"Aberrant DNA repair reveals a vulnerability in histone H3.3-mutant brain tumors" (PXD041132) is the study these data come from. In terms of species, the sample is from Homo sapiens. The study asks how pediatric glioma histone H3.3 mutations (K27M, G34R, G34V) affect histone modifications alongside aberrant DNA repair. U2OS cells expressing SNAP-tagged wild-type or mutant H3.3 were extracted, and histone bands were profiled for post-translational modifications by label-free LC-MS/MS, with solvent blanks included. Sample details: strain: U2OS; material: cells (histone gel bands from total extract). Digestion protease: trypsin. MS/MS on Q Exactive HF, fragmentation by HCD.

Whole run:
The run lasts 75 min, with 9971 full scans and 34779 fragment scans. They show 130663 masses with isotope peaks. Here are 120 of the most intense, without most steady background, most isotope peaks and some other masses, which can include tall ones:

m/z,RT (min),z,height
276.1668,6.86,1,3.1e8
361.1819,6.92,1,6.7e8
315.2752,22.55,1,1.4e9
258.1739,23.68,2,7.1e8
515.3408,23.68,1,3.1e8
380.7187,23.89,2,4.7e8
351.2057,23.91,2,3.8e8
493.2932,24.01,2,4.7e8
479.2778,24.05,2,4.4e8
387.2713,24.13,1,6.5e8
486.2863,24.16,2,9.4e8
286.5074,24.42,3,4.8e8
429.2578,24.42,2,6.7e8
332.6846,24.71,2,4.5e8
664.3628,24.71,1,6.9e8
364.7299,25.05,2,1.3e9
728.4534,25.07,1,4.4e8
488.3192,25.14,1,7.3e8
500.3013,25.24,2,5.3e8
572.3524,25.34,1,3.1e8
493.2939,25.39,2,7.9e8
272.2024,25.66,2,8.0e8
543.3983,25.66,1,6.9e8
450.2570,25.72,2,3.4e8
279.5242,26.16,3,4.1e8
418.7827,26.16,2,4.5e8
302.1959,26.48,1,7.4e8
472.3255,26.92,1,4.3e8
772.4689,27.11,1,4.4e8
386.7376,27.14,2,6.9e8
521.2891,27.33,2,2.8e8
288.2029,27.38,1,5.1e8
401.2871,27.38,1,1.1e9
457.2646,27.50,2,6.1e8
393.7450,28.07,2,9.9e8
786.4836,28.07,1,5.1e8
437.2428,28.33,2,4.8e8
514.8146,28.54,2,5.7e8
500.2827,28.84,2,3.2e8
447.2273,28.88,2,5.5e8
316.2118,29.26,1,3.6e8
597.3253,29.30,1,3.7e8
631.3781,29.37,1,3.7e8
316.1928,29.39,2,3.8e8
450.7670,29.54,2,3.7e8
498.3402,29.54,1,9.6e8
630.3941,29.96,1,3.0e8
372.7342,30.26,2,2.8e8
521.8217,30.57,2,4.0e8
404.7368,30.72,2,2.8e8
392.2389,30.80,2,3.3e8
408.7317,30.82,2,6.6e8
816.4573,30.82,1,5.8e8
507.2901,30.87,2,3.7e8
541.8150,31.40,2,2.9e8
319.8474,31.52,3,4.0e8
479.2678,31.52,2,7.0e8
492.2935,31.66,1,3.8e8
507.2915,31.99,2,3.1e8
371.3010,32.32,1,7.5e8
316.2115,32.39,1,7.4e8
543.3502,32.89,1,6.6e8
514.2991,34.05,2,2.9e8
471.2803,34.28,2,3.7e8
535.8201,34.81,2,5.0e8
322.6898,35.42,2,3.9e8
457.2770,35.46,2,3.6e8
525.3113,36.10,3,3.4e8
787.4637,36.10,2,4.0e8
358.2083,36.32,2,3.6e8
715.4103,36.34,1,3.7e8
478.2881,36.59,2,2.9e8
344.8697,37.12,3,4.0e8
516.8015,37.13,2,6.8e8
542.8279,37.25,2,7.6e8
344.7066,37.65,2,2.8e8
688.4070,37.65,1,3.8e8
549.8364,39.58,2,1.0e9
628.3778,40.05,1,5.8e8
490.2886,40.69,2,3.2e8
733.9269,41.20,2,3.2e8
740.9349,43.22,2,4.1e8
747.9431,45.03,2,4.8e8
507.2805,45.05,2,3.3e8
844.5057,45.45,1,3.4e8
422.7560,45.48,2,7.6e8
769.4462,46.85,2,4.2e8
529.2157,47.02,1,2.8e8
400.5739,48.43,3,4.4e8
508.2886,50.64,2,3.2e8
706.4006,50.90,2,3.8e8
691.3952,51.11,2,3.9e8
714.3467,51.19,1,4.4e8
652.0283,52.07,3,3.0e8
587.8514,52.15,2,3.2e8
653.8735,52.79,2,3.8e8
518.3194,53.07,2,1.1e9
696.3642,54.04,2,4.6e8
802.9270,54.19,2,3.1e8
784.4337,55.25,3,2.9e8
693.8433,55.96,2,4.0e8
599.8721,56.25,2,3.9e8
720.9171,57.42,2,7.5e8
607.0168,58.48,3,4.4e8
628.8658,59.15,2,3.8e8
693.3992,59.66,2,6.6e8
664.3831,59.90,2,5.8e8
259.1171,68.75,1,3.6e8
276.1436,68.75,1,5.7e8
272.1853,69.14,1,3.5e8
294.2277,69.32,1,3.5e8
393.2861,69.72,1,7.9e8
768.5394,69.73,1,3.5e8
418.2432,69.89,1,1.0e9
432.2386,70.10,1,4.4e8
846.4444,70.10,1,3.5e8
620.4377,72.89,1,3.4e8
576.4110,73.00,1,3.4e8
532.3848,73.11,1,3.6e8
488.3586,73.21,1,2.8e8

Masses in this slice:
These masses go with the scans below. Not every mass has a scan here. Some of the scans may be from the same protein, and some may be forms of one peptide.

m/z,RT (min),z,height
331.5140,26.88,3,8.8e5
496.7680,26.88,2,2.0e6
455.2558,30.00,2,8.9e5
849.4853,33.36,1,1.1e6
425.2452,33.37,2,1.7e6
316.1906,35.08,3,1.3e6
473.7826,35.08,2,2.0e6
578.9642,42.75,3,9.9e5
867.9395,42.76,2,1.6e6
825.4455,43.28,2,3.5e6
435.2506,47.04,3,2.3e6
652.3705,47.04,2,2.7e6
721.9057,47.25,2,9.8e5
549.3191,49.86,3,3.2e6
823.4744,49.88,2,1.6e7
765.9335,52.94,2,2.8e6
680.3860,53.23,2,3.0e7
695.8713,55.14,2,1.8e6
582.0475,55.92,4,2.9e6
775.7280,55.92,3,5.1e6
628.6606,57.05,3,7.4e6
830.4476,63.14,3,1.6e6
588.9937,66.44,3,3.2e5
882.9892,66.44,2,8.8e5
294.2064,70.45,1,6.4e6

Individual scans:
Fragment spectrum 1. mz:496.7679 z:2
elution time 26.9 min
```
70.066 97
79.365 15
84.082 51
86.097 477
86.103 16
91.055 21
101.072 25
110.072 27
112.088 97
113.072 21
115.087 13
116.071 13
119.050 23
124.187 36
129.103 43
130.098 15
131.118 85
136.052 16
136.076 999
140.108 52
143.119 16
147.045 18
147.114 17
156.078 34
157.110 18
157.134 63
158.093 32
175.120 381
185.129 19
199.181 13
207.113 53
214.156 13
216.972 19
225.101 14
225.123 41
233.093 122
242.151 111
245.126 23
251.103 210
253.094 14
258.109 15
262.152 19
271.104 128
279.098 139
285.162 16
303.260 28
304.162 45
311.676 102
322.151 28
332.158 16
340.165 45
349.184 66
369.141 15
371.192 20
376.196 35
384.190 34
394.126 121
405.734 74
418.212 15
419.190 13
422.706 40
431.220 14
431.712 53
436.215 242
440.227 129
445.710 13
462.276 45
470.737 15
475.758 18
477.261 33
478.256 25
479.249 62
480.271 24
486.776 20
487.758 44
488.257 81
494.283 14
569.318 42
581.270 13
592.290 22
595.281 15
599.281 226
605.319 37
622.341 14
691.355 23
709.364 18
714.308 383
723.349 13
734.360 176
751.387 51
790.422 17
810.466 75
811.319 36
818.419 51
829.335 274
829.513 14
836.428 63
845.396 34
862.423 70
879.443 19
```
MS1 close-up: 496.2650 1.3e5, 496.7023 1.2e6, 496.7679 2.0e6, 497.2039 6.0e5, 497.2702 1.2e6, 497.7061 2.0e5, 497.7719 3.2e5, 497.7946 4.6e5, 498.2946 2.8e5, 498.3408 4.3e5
Proposed peptides: {"IQEQYRR": "95%"}
From: Ferrochelatase, mitochondrial (FECH, P22830)
Fragment annotation: 86.097 (imm L/I); 101.072 (imm Q); 112.088 (imm R-17); 136.076 (imm Y); 157.110 (y1-18); 158.093 (y1-17); 175.120 (y1); 214.156 (a2); 225.123 (b2-17); 242.151 (b2); 258.109 (int(QE)); 311.676 (y4^2); 371.192 (b3); 376.196 (y5^2); 431.220 (y6-18^2); 431.712 (y6-17^2); 440.227 (y6^2); 477.261 (y3-17); 487.758 (precursor-18^2); 488.257 (precursor-17^2); 494.283 (y3); 605.319 (y4-17); 622.341 (y4); 734.360 (y5-17); 751.387 (y5); 790.422 (a6); 818.419 (b6); 862.423 (y6-17); 879.443 (y6)

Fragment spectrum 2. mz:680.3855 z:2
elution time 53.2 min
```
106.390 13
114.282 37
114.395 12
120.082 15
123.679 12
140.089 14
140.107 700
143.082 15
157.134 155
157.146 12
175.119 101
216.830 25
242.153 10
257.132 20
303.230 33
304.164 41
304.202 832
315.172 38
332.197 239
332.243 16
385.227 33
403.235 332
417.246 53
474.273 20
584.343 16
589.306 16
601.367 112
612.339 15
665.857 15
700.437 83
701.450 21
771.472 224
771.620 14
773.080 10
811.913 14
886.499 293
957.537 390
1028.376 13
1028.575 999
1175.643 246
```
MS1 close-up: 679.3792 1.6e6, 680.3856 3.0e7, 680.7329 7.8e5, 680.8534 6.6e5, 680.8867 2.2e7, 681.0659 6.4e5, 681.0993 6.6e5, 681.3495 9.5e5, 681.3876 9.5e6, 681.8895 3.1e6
Proposed peptides: {"K(prop)FAADAVK(prop)LER": "90%"}
From: Transaldolase (TALDO1, P37837)
Fragment annotation: 120.082 (imm F); 143.082 (int(AA)); 157.134 (a1); 175.119 (y1); 304.164 (y2); 304.202 (a2); 315.172 (b2-17); 332.197 (b2); 385.227 (b3-18); 403.235 (b3); 417.246 (y3); 474.273 (b4); 584.343 (y4-17); 601.367 (y4); 700.437 (y5); 771.472 (y6); 886.499 (y7); 957.537 (y8); 1028.575 (y9); 1175.643 (y10)

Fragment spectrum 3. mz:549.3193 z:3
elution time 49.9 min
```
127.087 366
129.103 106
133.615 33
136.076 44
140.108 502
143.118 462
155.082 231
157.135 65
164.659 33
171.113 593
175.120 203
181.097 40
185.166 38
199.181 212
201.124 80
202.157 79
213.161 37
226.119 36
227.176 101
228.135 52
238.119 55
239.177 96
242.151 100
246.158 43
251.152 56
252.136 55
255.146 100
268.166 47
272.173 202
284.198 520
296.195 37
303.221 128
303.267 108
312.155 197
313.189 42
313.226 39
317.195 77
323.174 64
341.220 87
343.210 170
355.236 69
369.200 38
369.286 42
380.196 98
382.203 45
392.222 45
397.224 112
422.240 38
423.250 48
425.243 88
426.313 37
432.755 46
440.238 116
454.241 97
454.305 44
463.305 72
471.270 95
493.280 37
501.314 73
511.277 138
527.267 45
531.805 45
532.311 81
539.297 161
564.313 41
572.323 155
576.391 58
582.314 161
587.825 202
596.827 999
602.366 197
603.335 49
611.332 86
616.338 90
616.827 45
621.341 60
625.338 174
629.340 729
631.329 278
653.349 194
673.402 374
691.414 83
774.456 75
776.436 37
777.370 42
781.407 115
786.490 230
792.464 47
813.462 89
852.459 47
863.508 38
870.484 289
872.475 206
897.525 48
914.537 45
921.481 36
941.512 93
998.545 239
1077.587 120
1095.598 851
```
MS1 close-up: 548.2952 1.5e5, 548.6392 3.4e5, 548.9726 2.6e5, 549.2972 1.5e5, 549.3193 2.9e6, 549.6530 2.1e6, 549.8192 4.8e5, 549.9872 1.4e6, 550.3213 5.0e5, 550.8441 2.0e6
Proposed peptides: {"AVLLGPPGAGK(prop)GTQAPR": "90%"}
From: Adenylate kinase 2, mitochondrial (AK2, P54819)
Fragment annotation: 127.087 (int(GP-28)); 143.118 (a2); 155.082 (int(GP)); 171.113 (b2); 175.120 (y1); 185.166 (int(VL-28)); 199.181 (int(LL-28)); 213.161 (int(VL)); 226.119 (int(PGA)); 227.176 (int(LL)); 242.151 (int(GK(prop))); 252.136 (int(GPP)); 255.146 (y2-17); 268.166 (int(LGP)); 272.173 (y2); 284.198 (b3); 313.189 (int(AGK(prop))); 323.174 (int(PPGA)); 343.210 (y3); 380.196 (int(PPGAG)); 454.241 (y4-17); 454.305 (b5); 471.270 (y4); 539.297 (y11-18^2); 564.313 (int(PPGAGK(prop))); 572.323 (y5); 587.825 (y12-18^2); 596.827 (y12^2); 611.332 (y6-18); 616.338 (y13-18^2); 616.827 (y13-17^2); 625.338 (y13^2); 629.340 (y6); 813.462 (y7); 870.484 (y8); 941.512 (y9); 998.545 (y10); 1077.587 (y11-18); 1095.598 (y11)

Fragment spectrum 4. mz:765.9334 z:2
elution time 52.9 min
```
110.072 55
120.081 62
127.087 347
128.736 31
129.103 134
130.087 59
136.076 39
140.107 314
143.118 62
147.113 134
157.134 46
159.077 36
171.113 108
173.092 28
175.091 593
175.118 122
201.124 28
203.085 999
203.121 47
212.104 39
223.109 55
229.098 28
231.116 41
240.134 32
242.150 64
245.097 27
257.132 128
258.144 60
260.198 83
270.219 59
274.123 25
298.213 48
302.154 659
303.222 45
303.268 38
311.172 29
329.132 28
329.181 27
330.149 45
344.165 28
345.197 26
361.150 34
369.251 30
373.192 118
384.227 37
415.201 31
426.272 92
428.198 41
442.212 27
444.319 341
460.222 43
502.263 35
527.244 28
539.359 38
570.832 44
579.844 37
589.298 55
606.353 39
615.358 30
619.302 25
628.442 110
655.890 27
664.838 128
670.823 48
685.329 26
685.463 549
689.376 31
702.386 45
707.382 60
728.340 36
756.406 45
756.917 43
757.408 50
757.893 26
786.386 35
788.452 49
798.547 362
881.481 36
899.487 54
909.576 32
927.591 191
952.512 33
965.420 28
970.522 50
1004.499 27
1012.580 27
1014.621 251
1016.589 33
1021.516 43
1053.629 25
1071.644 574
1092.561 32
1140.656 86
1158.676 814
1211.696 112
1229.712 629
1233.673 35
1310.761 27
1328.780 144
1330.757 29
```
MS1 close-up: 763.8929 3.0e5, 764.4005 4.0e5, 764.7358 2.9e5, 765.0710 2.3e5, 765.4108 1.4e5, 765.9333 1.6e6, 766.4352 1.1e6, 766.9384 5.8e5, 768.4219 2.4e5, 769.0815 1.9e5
Proposed peptides: {"AMVASGSELGK(prop)K(prop)LK": "90%"}
From: Adenylate kinase 2, mitochondrial (AK2, P54819)
Fragment annotation: 129.103 (y1-18); 130.087 (y1-17); 143.118 (int(VA-28)); 147.113 (y1); 159.077 (int(AS)); 171.113 (int(VA)); 175.091 (a2); 203.085 (b2); 203.121 (int(MV-28)); 231.116 (int(MV)); 240.134 (int(VAS-18)); 242.150 (int(GK(prop))); 258.144 (int(VAS)); 260.198 (y2); 270.219 (int(K(prop)L-28)); 298.213 (int(K(prop)L)); 302.154 (b3); 345.197 (a4); 369.251 (int(K(prop)K(prop))); 373.192 (b4); 426.272 (int(GK(prop)K(prop))); 442.212 (b5-18); 444.319 (y3); 460.222 (b5); 539.359 (int(LGK(prop)K(prop))); 570.832 (y10-18^2); 579.844 (y10^2); 606.353 (y11-18^2); 615.358 (y11^2); 628.442 (y4); 655.890 (y12-18^2); 685.463 (y5); 798.547 (y6); 909.576 (y7-18); 927.591 (y7); 1014.621 (y8); 1053.629 (y9-18); 1071.644 (y9); 1140.656 (y10-18); 1158.676 (y10); 1211.696 (y11-18); 1229.712 (y11); 1310.761 (y12-18); 1328.780 (y12)

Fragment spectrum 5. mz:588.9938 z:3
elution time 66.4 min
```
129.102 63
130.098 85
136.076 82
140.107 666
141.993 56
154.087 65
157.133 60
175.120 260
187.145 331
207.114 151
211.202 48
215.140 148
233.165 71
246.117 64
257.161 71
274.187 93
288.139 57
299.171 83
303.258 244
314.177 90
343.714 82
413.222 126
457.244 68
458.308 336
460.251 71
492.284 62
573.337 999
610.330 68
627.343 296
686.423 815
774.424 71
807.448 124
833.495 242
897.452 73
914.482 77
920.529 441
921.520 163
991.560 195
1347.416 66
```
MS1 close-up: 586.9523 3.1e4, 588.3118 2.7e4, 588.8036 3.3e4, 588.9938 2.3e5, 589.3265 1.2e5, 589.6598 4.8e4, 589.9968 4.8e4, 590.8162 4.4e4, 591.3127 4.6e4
Proposed peptides: {"TLNNK(prop)FASFIDK(prop)VR": "90%"}
From: Keratin, type II cytoskeletal 8 (KRT8, P05787) (or a close relative)
Fragment annotation: 175.120 (y1); 187.145 (a2); 215.140 (b2); 257.161 (y2-17); 274.187 (y2); 299.171 (int(NK(prop))); 314.177 (b5^2); 343.714 (y5^2); 458.308 (y3); 573.337 (y4); 610.330 (b5-17); 627.343 (b5); 686.423 (y5); 774.424 (b6); 833.495 (y6); 914.482 (b8-18); 920.529 (y7); 991.560 (y8)

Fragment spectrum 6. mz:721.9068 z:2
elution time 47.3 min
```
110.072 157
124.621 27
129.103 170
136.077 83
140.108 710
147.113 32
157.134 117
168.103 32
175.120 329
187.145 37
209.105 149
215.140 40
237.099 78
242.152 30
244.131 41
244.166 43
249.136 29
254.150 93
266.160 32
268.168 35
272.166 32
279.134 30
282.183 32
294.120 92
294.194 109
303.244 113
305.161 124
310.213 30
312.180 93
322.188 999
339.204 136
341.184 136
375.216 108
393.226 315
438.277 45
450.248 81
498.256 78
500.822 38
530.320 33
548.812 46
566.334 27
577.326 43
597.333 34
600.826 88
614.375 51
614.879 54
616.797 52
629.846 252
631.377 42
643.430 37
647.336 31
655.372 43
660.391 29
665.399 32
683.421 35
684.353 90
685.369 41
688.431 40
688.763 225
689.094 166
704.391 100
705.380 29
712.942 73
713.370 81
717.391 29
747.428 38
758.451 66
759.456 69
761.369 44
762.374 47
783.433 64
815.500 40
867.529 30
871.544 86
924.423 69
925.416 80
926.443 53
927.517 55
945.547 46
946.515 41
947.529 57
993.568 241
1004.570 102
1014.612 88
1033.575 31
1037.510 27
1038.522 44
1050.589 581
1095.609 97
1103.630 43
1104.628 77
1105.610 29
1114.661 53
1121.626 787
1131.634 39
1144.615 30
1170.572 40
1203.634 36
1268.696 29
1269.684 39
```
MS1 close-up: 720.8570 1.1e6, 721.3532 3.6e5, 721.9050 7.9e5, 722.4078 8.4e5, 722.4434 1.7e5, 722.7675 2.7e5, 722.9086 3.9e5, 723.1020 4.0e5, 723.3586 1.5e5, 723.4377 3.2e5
Proposed peptides: {"K(prop)HAGPIVSVWHR": "90%"}
From: Regulation of nuclear pre-mRNA domain-containing protein 1B (RPRD1B, Q9NQG5)
Fragment annotation: 110.072 (imm H); 157.134 (a1); 175.120 (y1); 209.105 (int(HA)); 268.168 (int(GPI)); 294.194 (a2); 305.161 (b2-17); 310.213 (int(PIV)); 312.180 (y2); 322.188 (b2); 339.204 (int(AGPI)); 375.216 (b3-18); 393.226 (b3); 450.248 (b4); 498.256 (y3); 597.333 (y4); 629.846 (y11^2); 660.391 (b6); 684.353 (y5); 759.456 (b7); 783.433 (y6); 945.547 (b9); 993.568 (y8); 1050.589 (y9); 1121.626 (y10); 1131.634 (b10); 1268.696 (b11)

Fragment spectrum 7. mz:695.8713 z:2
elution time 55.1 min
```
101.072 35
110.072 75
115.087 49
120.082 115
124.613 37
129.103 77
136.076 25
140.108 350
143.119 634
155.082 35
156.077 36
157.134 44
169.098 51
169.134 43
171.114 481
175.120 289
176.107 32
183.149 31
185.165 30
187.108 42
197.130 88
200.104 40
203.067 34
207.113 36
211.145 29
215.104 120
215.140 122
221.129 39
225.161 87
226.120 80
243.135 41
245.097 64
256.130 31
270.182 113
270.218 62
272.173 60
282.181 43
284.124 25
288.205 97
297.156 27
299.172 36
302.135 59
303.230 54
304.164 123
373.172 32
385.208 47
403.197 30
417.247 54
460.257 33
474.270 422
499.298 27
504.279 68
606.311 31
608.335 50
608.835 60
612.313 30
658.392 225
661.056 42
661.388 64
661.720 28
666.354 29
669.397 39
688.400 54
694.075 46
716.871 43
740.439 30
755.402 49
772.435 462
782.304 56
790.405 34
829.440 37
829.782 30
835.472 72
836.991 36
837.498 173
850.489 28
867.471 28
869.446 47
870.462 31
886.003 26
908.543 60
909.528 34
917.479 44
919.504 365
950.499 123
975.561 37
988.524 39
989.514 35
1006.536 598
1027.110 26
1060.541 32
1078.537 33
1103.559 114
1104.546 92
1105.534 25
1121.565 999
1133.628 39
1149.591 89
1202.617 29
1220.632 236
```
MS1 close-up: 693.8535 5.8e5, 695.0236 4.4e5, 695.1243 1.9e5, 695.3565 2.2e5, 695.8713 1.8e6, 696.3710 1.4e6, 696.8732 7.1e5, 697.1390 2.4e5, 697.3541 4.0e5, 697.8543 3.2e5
Proposed peptides: {"GLVDSFNK(prop)GLER": "90%"}
From: Protein disulfide isomerase CRELD1 (CRELD1, Q96HD1)
Fragment annotation: 120.082 (imm F); 143.119 (a2); 171.114 (b2); 175.120 (y1); 187.108 (int(VD-28)); 203.067 (int(DS)); 215.104 (int(VD)); 215.140 (int(LE-28)); 243.135 (int(LE)); 270.182 (b3); 284.124 (int(VDS-18)); 299.172 (int(NK(prop))); 302.135 (int(VDS)); 304.164 (y2); 385.208 (b4); 417.247 (y3); 460.257 (y7^2); 474.270 (y4); 658.392 (y5); 755.402 (y6-17); 772.435 (y6); 917.479 (b8); 919.504 (y7); 988.524 (y8-18); 989.514 (y8-17); 1006.536 (y8); 1103.559 (y9-18); 1104.546 (y9-17); 1121.565 (y9); 1202.617 (y10-18); 1220.632 (y10)

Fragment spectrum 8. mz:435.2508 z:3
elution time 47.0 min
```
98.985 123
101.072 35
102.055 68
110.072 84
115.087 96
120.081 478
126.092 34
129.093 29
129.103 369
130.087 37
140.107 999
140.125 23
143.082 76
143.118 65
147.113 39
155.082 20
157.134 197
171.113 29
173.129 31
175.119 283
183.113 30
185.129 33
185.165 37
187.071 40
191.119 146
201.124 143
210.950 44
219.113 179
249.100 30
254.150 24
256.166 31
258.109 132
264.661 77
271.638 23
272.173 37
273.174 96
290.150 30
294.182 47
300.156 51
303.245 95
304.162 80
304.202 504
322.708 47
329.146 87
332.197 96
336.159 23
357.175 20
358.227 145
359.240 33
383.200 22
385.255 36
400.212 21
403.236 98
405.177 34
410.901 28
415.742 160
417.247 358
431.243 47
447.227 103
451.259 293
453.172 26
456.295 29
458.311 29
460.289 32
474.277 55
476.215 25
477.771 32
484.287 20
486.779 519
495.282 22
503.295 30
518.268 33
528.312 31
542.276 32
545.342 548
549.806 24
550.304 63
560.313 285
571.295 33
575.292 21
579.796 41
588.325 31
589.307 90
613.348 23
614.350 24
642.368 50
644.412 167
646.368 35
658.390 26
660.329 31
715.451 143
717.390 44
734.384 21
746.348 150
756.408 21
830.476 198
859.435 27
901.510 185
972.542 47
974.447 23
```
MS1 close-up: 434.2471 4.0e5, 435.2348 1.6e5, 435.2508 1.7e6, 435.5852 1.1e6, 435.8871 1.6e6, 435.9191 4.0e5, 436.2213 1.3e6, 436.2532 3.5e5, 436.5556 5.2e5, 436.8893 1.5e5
Relative to scan 2, this peptide measures about 56.03 Da lighter. Shared peaks include scan 2's b2, b3, b4, y1, y2 and y3. Shifted by that mass: scan 2's y4 to 545.342, y5 to 644.412, y6 to 715.451, y7 to 830.476, y8 to 901.510.
Proposed peptides: {"K(prop)FAADAVKLER": "90%"}
From: Transaldolase (TALDO1, P37837)
Fragment annotation: 102.055 (imm E); 115.087 (int(AA-28)); 120.081 (imm F); 143.082 (int(AA)); 143.118 (int(AV-28)); 157.134 (a1); 171.113 (int(AV)); 175.119 (y1); 187.071 (int(AD)); 191.119 (int(FA-28)); 219.113 (int(FA)); 258.109 (int(AAD)); 264.661 (y4-17^2); 273.174 (y4^2); 290.150 (int(FAA)); 304.162 (y2); 304.202 (a2); 322.708 (y5^2); 329.146 (int(AADA)); 332.197 (b2); 357.175 (int(ADAV)); 358.227 (y6^2); 403.236 (b3); 405.177 (int(FAAD)); 415.742 (y7^2); 417.247 (y3); 451.259 (y8^2); 474.277 (b4); 477.771 (y9-18^2); 486.779 (y9^2); 528.312 (y4-17); 545.342 (y4); 560.313 (y10^2); 571.295 (b5-18); 644.412 (y5); 715.451 (y6); 830.476 (y7); 901.510 (y8); 972.542 (y9)

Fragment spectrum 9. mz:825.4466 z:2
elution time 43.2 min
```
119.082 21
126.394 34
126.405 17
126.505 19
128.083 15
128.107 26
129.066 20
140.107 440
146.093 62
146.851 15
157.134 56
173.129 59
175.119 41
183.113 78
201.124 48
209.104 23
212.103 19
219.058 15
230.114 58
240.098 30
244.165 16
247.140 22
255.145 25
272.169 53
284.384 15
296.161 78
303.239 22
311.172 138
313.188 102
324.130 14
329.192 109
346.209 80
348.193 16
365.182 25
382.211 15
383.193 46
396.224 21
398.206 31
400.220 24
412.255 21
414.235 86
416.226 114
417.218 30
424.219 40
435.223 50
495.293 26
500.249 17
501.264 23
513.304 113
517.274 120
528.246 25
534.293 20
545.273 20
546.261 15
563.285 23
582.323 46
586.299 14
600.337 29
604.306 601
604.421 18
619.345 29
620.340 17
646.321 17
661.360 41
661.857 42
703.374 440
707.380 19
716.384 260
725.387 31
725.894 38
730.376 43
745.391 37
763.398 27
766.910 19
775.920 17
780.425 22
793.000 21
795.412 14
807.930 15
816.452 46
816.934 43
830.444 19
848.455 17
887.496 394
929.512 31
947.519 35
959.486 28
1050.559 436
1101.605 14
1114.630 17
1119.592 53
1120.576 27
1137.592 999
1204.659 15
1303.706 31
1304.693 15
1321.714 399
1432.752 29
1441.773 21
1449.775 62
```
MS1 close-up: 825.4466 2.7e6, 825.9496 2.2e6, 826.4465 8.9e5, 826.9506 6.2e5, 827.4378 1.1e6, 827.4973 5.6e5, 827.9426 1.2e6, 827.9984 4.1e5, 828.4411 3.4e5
Proposed peptides: {"VTQK(prop)SYK(prop)VSTSGPR": "90%"}
From: Keratin, type II cytoskeletal 8 (KRT8, P05787) (or a close relative)
Fragment annotation: 173.129 (a2); 175.119 (y1); 183.113 (b2-18); 201.124 (b2); 212.103 (int(TQ-18)); 230.114 (int(TQ)); 255.145 (y2-17); 272.169 (y2); 311.172 (b3-18); 313.188 (int(QK(prop))); 329.192 (y3); 348.193 (int(YK(prop))); 382.211 (int(QK(prop)S-18)); 396.224 (int(TQK(prop)-18)); 400.220 (int(QK(prop)S)); 414.235 (int(TQK(prop))); 416.226 (y4); 435.223 (int(K(prop)SY)); 495.293 (b4-18); 500.249 (y5-17); 501.264 (int(TQK(prop)S)); 513.304 (b4); 517.274 (y5); 534.293 (int(SYK(prop)V)); 563.285 (int(QK(prop)SY)); 582.323 (b5-18); 586.299 (y6-18); 600.337 (b5); 604.306 (y6); 619.345 (int(K(prop)SYK(prop))); 661.360 (b11^2); 661.857 (b11^2 M+1); 703.374 (y7); 716.384 (y12-18^2); 725.387 (y12^2); 725.894 (y12^2 M+1); 745.391 (b6-18); 763.398 (b6); 766.910 (y13-18^2); 775.920 (y13^2); 816.452 (precursor-18^2); 816.934 (precursor-17^2); 887.496 (y8); 929.512 (b7-18); 947.519 (b7); 1050.559 (y9); 1119.592 (y10-18); 1120.576 (y10-17); 1137.592 (y10); 1303.706 (b11-18); 1321.714 (b11); 1432.752 (y12-17); 1449.775 (y12)

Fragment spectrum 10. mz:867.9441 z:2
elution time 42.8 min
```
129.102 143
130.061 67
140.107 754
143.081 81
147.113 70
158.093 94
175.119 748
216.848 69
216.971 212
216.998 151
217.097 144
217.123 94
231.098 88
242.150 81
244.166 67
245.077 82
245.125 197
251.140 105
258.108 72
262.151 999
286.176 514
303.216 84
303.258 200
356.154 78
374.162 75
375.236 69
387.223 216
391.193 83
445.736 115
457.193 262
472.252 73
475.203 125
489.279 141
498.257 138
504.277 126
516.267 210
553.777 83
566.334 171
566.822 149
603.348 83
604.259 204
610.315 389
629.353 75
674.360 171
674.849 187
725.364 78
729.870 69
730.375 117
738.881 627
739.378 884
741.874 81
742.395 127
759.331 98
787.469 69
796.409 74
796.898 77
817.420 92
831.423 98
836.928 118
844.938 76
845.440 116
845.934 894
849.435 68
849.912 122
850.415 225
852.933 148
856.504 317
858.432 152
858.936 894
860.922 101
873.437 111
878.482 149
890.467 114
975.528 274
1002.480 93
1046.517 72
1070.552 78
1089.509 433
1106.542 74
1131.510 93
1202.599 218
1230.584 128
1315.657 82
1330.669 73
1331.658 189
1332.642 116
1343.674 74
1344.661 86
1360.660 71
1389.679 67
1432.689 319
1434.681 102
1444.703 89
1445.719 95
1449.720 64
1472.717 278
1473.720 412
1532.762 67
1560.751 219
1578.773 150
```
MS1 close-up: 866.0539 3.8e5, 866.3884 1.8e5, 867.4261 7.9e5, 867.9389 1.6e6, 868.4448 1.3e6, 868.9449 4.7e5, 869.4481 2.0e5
Proposed peptides: {"TK(prop)TEISEMNRNISR": "90%"}
From: Keratin, type II cytoskeletal 8 (KRT8, P05787) (or a close relative)
Fragment annotation: 158.093 (y1-17); 175.119 (y1); 231.098 (int(TE)); 245.125 (y2-17); 262.151 (y2); 286.176 (b2); 375.236 (y3); 387.223 (b3); 445.736 (y7^2); 472.252 (y4-17); 489.279 (y4); 498.257 (b4-18); 516.267 (b4); 553.777 (y9^2); 610.315 (y10^2); 629.353 (b5); 725.364 (y12^2); 742.395 (y6-17); 817.420 (y13^2); 858.936 (precursor-18^2); 873.437 (y7-17); 890.467 (y7); 1002.480 (y8-17); 1089.509 (y9-17); 1106.542 (y9); 1202.599 (y10-17); 1330.669 (y11-18); 1331.658 (y11-17); 1360.660 (b11); 1432.689 (y12-17); 1449.720 (y12); 1473.720 (b12); 1560.751 (b13)

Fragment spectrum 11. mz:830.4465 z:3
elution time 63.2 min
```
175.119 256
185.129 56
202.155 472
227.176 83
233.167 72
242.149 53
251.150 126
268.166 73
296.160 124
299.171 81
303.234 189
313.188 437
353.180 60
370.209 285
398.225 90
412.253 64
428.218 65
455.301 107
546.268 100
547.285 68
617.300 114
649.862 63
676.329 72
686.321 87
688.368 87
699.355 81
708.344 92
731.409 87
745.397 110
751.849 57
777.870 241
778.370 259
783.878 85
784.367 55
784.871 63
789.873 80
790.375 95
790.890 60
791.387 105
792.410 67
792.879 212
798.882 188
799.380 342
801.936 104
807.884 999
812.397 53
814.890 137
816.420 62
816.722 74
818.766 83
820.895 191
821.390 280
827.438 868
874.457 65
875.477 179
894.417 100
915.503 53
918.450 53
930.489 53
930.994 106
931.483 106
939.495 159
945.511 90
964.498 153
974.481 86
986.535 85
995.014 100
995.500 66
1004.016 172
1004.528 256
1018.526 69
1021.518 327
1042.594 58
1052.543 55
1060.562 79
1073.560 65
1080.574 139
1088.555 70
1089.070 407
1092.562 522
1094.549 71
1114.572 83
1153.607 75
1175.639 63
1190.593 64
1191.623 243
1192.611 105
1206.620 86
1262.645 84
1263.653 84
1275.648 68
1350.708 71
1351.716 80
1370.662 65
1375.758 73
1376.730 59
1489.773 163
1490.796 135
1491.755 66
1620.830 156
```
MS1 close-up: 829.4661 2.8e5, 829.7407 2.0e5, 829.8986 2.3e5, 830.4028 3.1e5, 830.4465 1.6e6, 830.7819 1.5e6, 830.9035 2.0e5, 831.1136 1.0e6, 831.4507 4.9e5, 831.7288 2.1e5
Proposed peptides: {"K(prop)QGLEQFINK(prop)VAGHPLAQNER": "90%"}
From: Sorting nexin-3 (SNX3, O60493)
Fragment annotation: 175.119 (y1); 185.129 (int(LA)); 242.149 (b4^2); 296.160 (b2-17); 299.171 (int(NK(prop))); 313.188 (b2); 353.180 (b3-17); 370.209 (b3); 412.253 (int(INK(prop))); 546.268 (y4); 617.300 (y5); 649.862 (b10^2); 688.368 (y12^2); 745.397 (y13^2); 801.936 (y14^2); 827.438 (y7); 875.477 (y15^2); 930.489 (y16-18^2); 930.994 (y16-17^2); 939.495 (y16^2); 964.498 (y8); 995.014 (y17-18^2); 995.500 (y17-17^2); 1004.016 (y17^2); 1021.518 (y9); 1060.562 (y18^2); 1080.574 (y19-17^2); 1089.070 (y19^2); 1092.562 (y10); 1114.572 (b9); 1191.623 (y11); 1375.758 (y12); 1489.773 (y13)

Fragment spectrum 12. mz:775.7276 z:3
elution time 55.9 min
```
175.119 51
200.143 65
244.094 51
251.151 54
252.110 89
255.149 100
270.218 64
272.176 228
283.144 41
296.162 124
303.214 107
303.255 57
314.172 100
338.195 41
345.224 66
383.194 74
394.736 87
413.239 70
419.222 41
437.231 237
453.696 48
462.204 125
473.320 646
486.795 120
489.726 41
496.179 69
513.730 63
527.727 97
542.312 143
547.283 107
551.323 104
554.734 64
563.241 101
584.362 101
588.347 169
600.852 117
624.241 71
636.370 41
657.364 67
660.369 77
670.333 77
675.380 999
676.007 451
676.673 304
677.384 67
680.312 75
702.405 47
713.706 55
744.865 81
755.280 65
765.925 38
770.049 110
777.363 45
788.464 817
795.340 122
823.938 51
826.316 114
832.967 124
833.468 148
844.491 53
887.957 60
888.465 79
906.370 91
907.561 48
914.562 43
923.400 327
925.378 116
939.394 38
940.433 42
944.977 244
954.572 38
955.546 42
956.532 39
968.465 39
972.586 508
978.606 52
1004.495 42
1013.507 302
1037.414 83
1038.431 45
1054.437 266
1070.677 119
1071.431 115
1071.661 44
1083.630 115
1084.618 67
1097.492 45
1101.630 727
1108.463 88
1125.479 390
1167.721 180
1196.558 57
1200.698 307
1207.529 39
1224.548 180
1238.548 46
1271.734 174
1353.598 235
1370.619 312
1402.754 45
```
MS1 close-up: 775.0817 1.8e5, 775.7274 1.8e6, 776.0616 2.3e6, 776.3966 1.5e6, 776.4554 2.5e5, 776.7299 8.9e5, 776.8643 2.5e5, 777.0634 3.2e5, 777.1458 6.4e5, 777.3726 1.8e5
Proposed peptides: {"WLHNEDQMAVEK(prop)LSDGIRK": "90%"}
From: Transaldolase (TALDO1, P37837)
Fragment annotation: 244.094 (int(NE)); 251.151 (int(LH)); 252.110 (int(HN)); 272.176 (a2); 296.162 (int(EK(prop)-18)); 303.214 (y2); 314.172 (int(EK(prop))); 338.195 (y6^2); 394.736 (y7^2); 413.239 (int(VEK(prop))); 419.222 (b3-18); 437.231 (b3); 453.696 (b7-17^2); 462.204 (b7^2); 473.320 (y4); 486.795 (y8^2); 496.179 (int(HNED)); 527.727 (b8^2); 542.312 (y9-18^2); 551.323 (y9^2); 554.734 (b9-17^2); 563.241 (b9^2); 588.347 (y5); 600.852 (y10^2); 636.370 (y11^2); 657.364 (y6-18); 675.380 (y6); 676.007 (y17^3); 680.312 (b5); 713.706 (y18^3); 765.925 (y13^2); 770.049 (precursor-17^3); 788.464 (y7); 795.340 (b6); 887.957 (y15^2); 888.465 (y15^2 M+1); 906.370 (b7-17); 923.400 (b7); 944.977 (y16^2); 954.572 (y8-18); 972.586 (y8); 1004.495 (y17-18^2); 1013.507 (y17^2); 1037.414 (b8-17); 1054.437 (b8); 1097.492 (a9); 1101.630 (y9); 1108.463 (b9-17); 1125.479 (b9); 1196.558 (a10); 1200.698 (y10); 1207.529 (b10-17); 1224.548 (b10); 1271.734 (y11); 1353.598 (b11)

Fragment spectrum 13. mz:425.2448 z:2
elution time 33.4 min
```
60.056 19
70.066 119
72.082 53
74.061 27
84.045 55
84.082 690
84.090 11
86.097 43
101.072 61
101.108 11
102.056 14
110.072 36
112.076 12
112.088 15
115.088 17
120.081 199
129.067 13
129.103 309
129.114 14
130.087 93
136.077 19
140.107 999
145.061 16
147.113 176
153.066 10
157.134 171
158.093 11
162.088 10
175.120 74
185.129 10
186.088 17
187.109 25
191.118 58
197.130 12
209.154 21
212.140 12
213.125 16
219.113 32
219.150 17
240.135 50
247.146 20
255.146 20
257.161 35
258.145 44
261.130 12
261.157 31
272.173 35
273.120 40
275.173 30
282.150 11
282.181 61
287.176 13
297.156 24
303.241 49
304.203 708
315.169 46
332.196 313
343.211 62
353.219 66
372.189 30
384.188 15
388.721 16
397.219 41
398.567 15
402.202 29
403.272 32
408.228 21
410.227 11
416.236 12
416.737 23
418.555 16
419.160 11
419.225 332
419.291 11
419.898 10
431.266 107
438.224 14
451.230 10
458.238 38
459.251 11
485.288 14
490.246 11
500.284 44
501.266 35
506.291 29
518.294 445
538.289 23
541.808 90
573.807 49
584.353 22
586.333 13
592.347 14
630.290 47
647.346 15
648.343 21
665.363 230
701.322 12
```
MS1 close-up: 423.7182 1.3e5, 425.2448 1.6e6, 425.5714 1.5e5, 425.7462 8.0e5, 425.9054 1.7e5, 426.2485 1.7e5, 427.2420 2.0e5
Proposed peptides: {"K(prop)FVSGQK": "90%"}
From: Cytochrome b-c1 complex subunit 2, mitochondrial (UQCRC2, P22695)
Fragment annotation: 72.082 (imm V); 84.045 (imm Q-17); 84.082 (imm K-17); 101.072 (imm Q); 101.108 (imm K); 120.081 (imm F); 129.103 (y1-18); 130.087 (y1-17); 145.061 (int(SG)); 147.113 (y1); 157.134 (a1); 158.093 (int(GQ-28)); 186.088 (int(GQ)); 187.109 (int(VS)); 219.150 (int(FV-28)); 247.146 (int(FV)); 257.161 (y2-18); 258.145 (y2-17); 273.120 (int(SGQ)); 275.173 (y2); 304.203 (a2); 315.169 (b2-17); 332.196 (b2); 372.189 (int(VSGQ)); 402.202 (y4-17); 403.272 (a3); 416.737 (precursor-17^2); 419.225 (y4); 431.266 (b3); 500.284 (b4-18); 518.294 (b4); 647.346 (y6-18); 648.343 (y6-17); 665.363 (y6)

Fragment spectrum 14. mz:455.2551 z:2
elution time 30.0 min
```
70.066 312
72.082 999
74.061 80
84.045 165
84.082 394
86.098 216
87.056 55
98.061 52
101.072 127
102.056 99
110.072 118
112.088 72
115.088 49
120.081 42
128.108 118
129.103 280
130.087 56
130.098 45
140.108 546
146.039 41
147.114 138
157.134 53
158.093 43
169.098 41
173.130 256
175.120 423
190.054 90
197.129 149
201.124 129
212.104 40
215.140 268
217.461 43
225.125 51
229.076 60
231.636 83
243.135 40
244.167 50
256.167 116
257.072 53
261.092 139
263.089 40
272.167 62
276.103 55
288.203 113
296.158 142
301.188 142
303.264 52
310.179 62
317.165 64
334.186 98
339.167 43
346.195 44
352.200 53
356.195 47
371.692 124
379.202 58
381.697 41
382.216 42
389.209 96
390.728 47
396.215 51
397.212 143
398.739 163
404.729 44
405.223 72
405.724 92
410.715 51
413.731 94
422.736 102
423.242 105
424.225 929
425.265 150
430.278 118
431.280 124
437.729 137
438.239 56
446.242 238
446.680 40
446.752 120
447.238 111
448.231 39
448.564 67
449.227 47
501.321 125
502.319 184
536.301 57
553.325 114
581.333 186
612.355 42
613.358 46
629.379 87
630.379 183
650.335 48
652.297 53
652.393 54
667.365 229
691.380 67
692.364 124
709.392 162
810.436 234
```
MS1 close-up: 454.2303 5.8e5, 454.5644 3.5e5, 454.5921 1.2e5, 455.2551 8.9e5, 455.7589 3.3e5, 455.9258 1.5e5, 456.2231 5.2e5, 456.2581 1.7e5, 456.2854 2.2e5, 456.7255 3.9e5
Against scan 9, the neutral mass is about 740.38 Da lighter. The peaks in common include scan 9's b2. Moved by the same mass, divided by the ion's charge: scan 9's y8 to 147.114 (y1 here), y9 to 310.179 (y2 here), y10 to 397.212 (y3 here), y12 to 709.392 (y5 here), y13^2 to 405.724 (y6^2 here).
Proposed peptides: {"VTQK(prop)SYK": "75%"}
From: Keratin, type II cytoskeletal 8 (KRT8, P05787) (or a close relative), if the peptide is right
Fragment annotation: 72.082 (imm V); 74.061 (imm T); 84.045 (imm Q-17); 84.082 (imm K-17); 101.072 (imm Q); 129.103 (y1-18); 130.087 (y1-17); 147.114 (y1); 173.130 (a2); 201.124 (b2); 301.188 (a3); 310.179 (y2); 346.195 (y5-18^2); 379.202 (y3-18); 397.212 (y3); 405.724 (y6^2); 581.333 (y4); 691.380 (y5-18); 692.364 (y5-17); 709.392 (y5); 810.436 (y6)

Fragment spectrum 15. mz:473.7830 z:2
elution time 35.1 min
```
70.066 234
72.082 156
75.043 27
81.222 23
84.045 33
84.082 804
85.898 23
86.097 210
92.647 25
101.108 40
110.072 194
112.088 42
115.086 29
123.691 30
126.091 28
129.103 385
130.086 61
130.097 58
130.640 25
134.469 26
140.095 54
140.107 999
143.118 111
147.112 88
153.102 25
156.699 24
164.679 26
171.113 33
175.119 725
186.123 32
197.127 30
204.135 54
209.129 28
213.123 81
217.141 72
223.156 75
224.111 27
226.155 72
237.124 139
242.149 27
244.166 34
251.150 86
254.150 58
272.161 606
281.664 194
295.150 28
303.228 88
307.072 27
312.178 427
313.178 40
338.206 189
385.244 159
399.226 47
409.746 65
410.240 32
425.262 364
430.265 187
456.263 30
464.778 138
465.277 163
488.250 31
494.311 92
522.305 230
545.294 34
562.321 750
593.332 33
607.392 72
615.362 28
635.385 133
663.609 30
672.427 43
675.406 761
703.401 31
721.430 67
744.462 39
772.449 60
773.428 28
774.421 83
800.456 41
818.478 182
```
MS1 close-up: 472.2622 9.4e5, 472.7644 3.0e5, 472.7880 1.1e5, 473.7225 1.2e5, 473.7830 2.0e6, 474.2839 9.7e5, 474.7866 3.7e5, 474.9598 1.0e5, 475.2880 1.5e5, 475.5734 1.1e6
Proposed peptides: {"SK(prop)LHIHR": "90%"}
From: OCIA domain-containing protein 2 (OCIAD2, Q56VL3)
Fragment annotation: 86.097 (imm L/I); 110.072 (imm H); 112.088 (imm R-17); 175.119 (y1); 223.156 (int(LH-28)); 244.166 (a2); 251.150 (int(LH)); 254.150 (b2-18); 272.161 (b2); 281.664 (y4^2); 295.150 (y2-17); 312.178 (y2); 338.206 (y5^2); 385.244 (b3); 425.262 (y3); 430.265 (y6^2); 464.778 (precursor-18^2); 494.311 (a4); 522.305 (b4); 545.294 (y4-17); 562.321 (y4); 607.392 (a5); 635.385 (b5); 675.406 (y5); 772.449 (b6)

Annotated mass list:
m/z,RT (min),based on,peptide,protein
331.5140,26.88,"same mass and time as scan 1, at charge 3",IQEQYRR,FECH
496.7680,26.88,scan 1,IQEQYRR,FECH
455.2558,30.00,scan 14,VTQK(prop)SYK (uncertain),"KRT8 (or a close relative), if the peptide is right"
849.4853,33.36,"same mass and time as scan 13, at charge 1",K(prop)FVSGQK,UQCRC2
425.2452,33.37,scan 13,K(prop)FVSGQK,UQCRC2
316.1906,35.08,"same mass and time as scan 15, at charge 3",SK(prop)LHIHR,OCIAD2
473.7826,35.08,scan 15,SK(prop)LHIHR,OCIAD2
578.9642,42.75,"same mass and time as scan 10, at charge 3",TK(prop)TEISEMNRNISR,KRT8 (or a close relative)
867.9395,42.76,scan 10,TK(prop)TEISEMNRNISR,KRT8 (or a close relative)
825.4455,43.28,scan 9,VTQK(prop)SYK(prop)VSTSGPR,KRT8 (or a close relative)
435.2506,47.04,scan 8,K(prop)FAADAVKLER,TALDO1
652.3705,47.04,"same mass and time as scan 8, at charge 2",K(prop)FAADAVKLER,TALDO1
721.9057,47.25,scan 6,K(prop)HAGPIVSVWHR,RPRD1B
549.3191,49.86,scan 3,AVLLGPPGAGK(prop)GTQAPR,AK2
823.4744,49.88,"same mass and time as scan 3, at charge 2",AVLLGPPGAGK(prop)GTQAPR,AK2
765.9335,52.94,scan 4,AMVASGSELGK(prop)K(prop)LK,AK2
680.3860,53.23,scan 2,K(prop)FAADAVK(prop)LER,TALDO1
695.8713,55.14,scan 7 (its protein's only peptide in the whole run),GLVDSFNK(prop)GLER,CRELD1 (rests on one peptide)
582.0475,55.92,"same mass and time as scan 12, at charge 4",WLHNEDQMAVEK(prop)LSDGIRK,TALDO1
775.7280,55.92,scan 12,WLHNEDQMAVEK(prop)LSDGIRK,TALDO1
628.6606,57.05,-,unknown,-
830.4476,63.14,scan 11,K(prop)QGLEQFINK(prop)VAGHPLAQNER,SNX3
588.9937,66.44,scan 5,TLNNK(prop)FASFIDK(prop)VR,KRT8 (or a close relative)
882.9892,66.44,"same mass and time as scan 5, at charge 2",TLNNK(prop)FASFIDK(prop)VR,KRT8 (or a close relative)
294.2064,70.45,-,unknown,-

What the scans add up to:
- Scans 2, 8 and 12: 2 peptides of Transaldolase (TALDO1, P37837). These scans cover residues 296-324 of its 337 residues.
- Scans 3 and 4: 2 peptides of Adenylate kinase 2, mitochondrial (AK2, P54819). These scans cover residues 18-34 and 52-65 of its 239 residues.
- Scans 5, 9 and 10: 3 peptides of Keratin, type II cytoskeletal 8 (KRT8, P05787). These scans cover residues 5-18, 97-110 and 303-316 of its 483 residues. 1 of the peptides could also come from a close relative. Scan 14 may belong here too.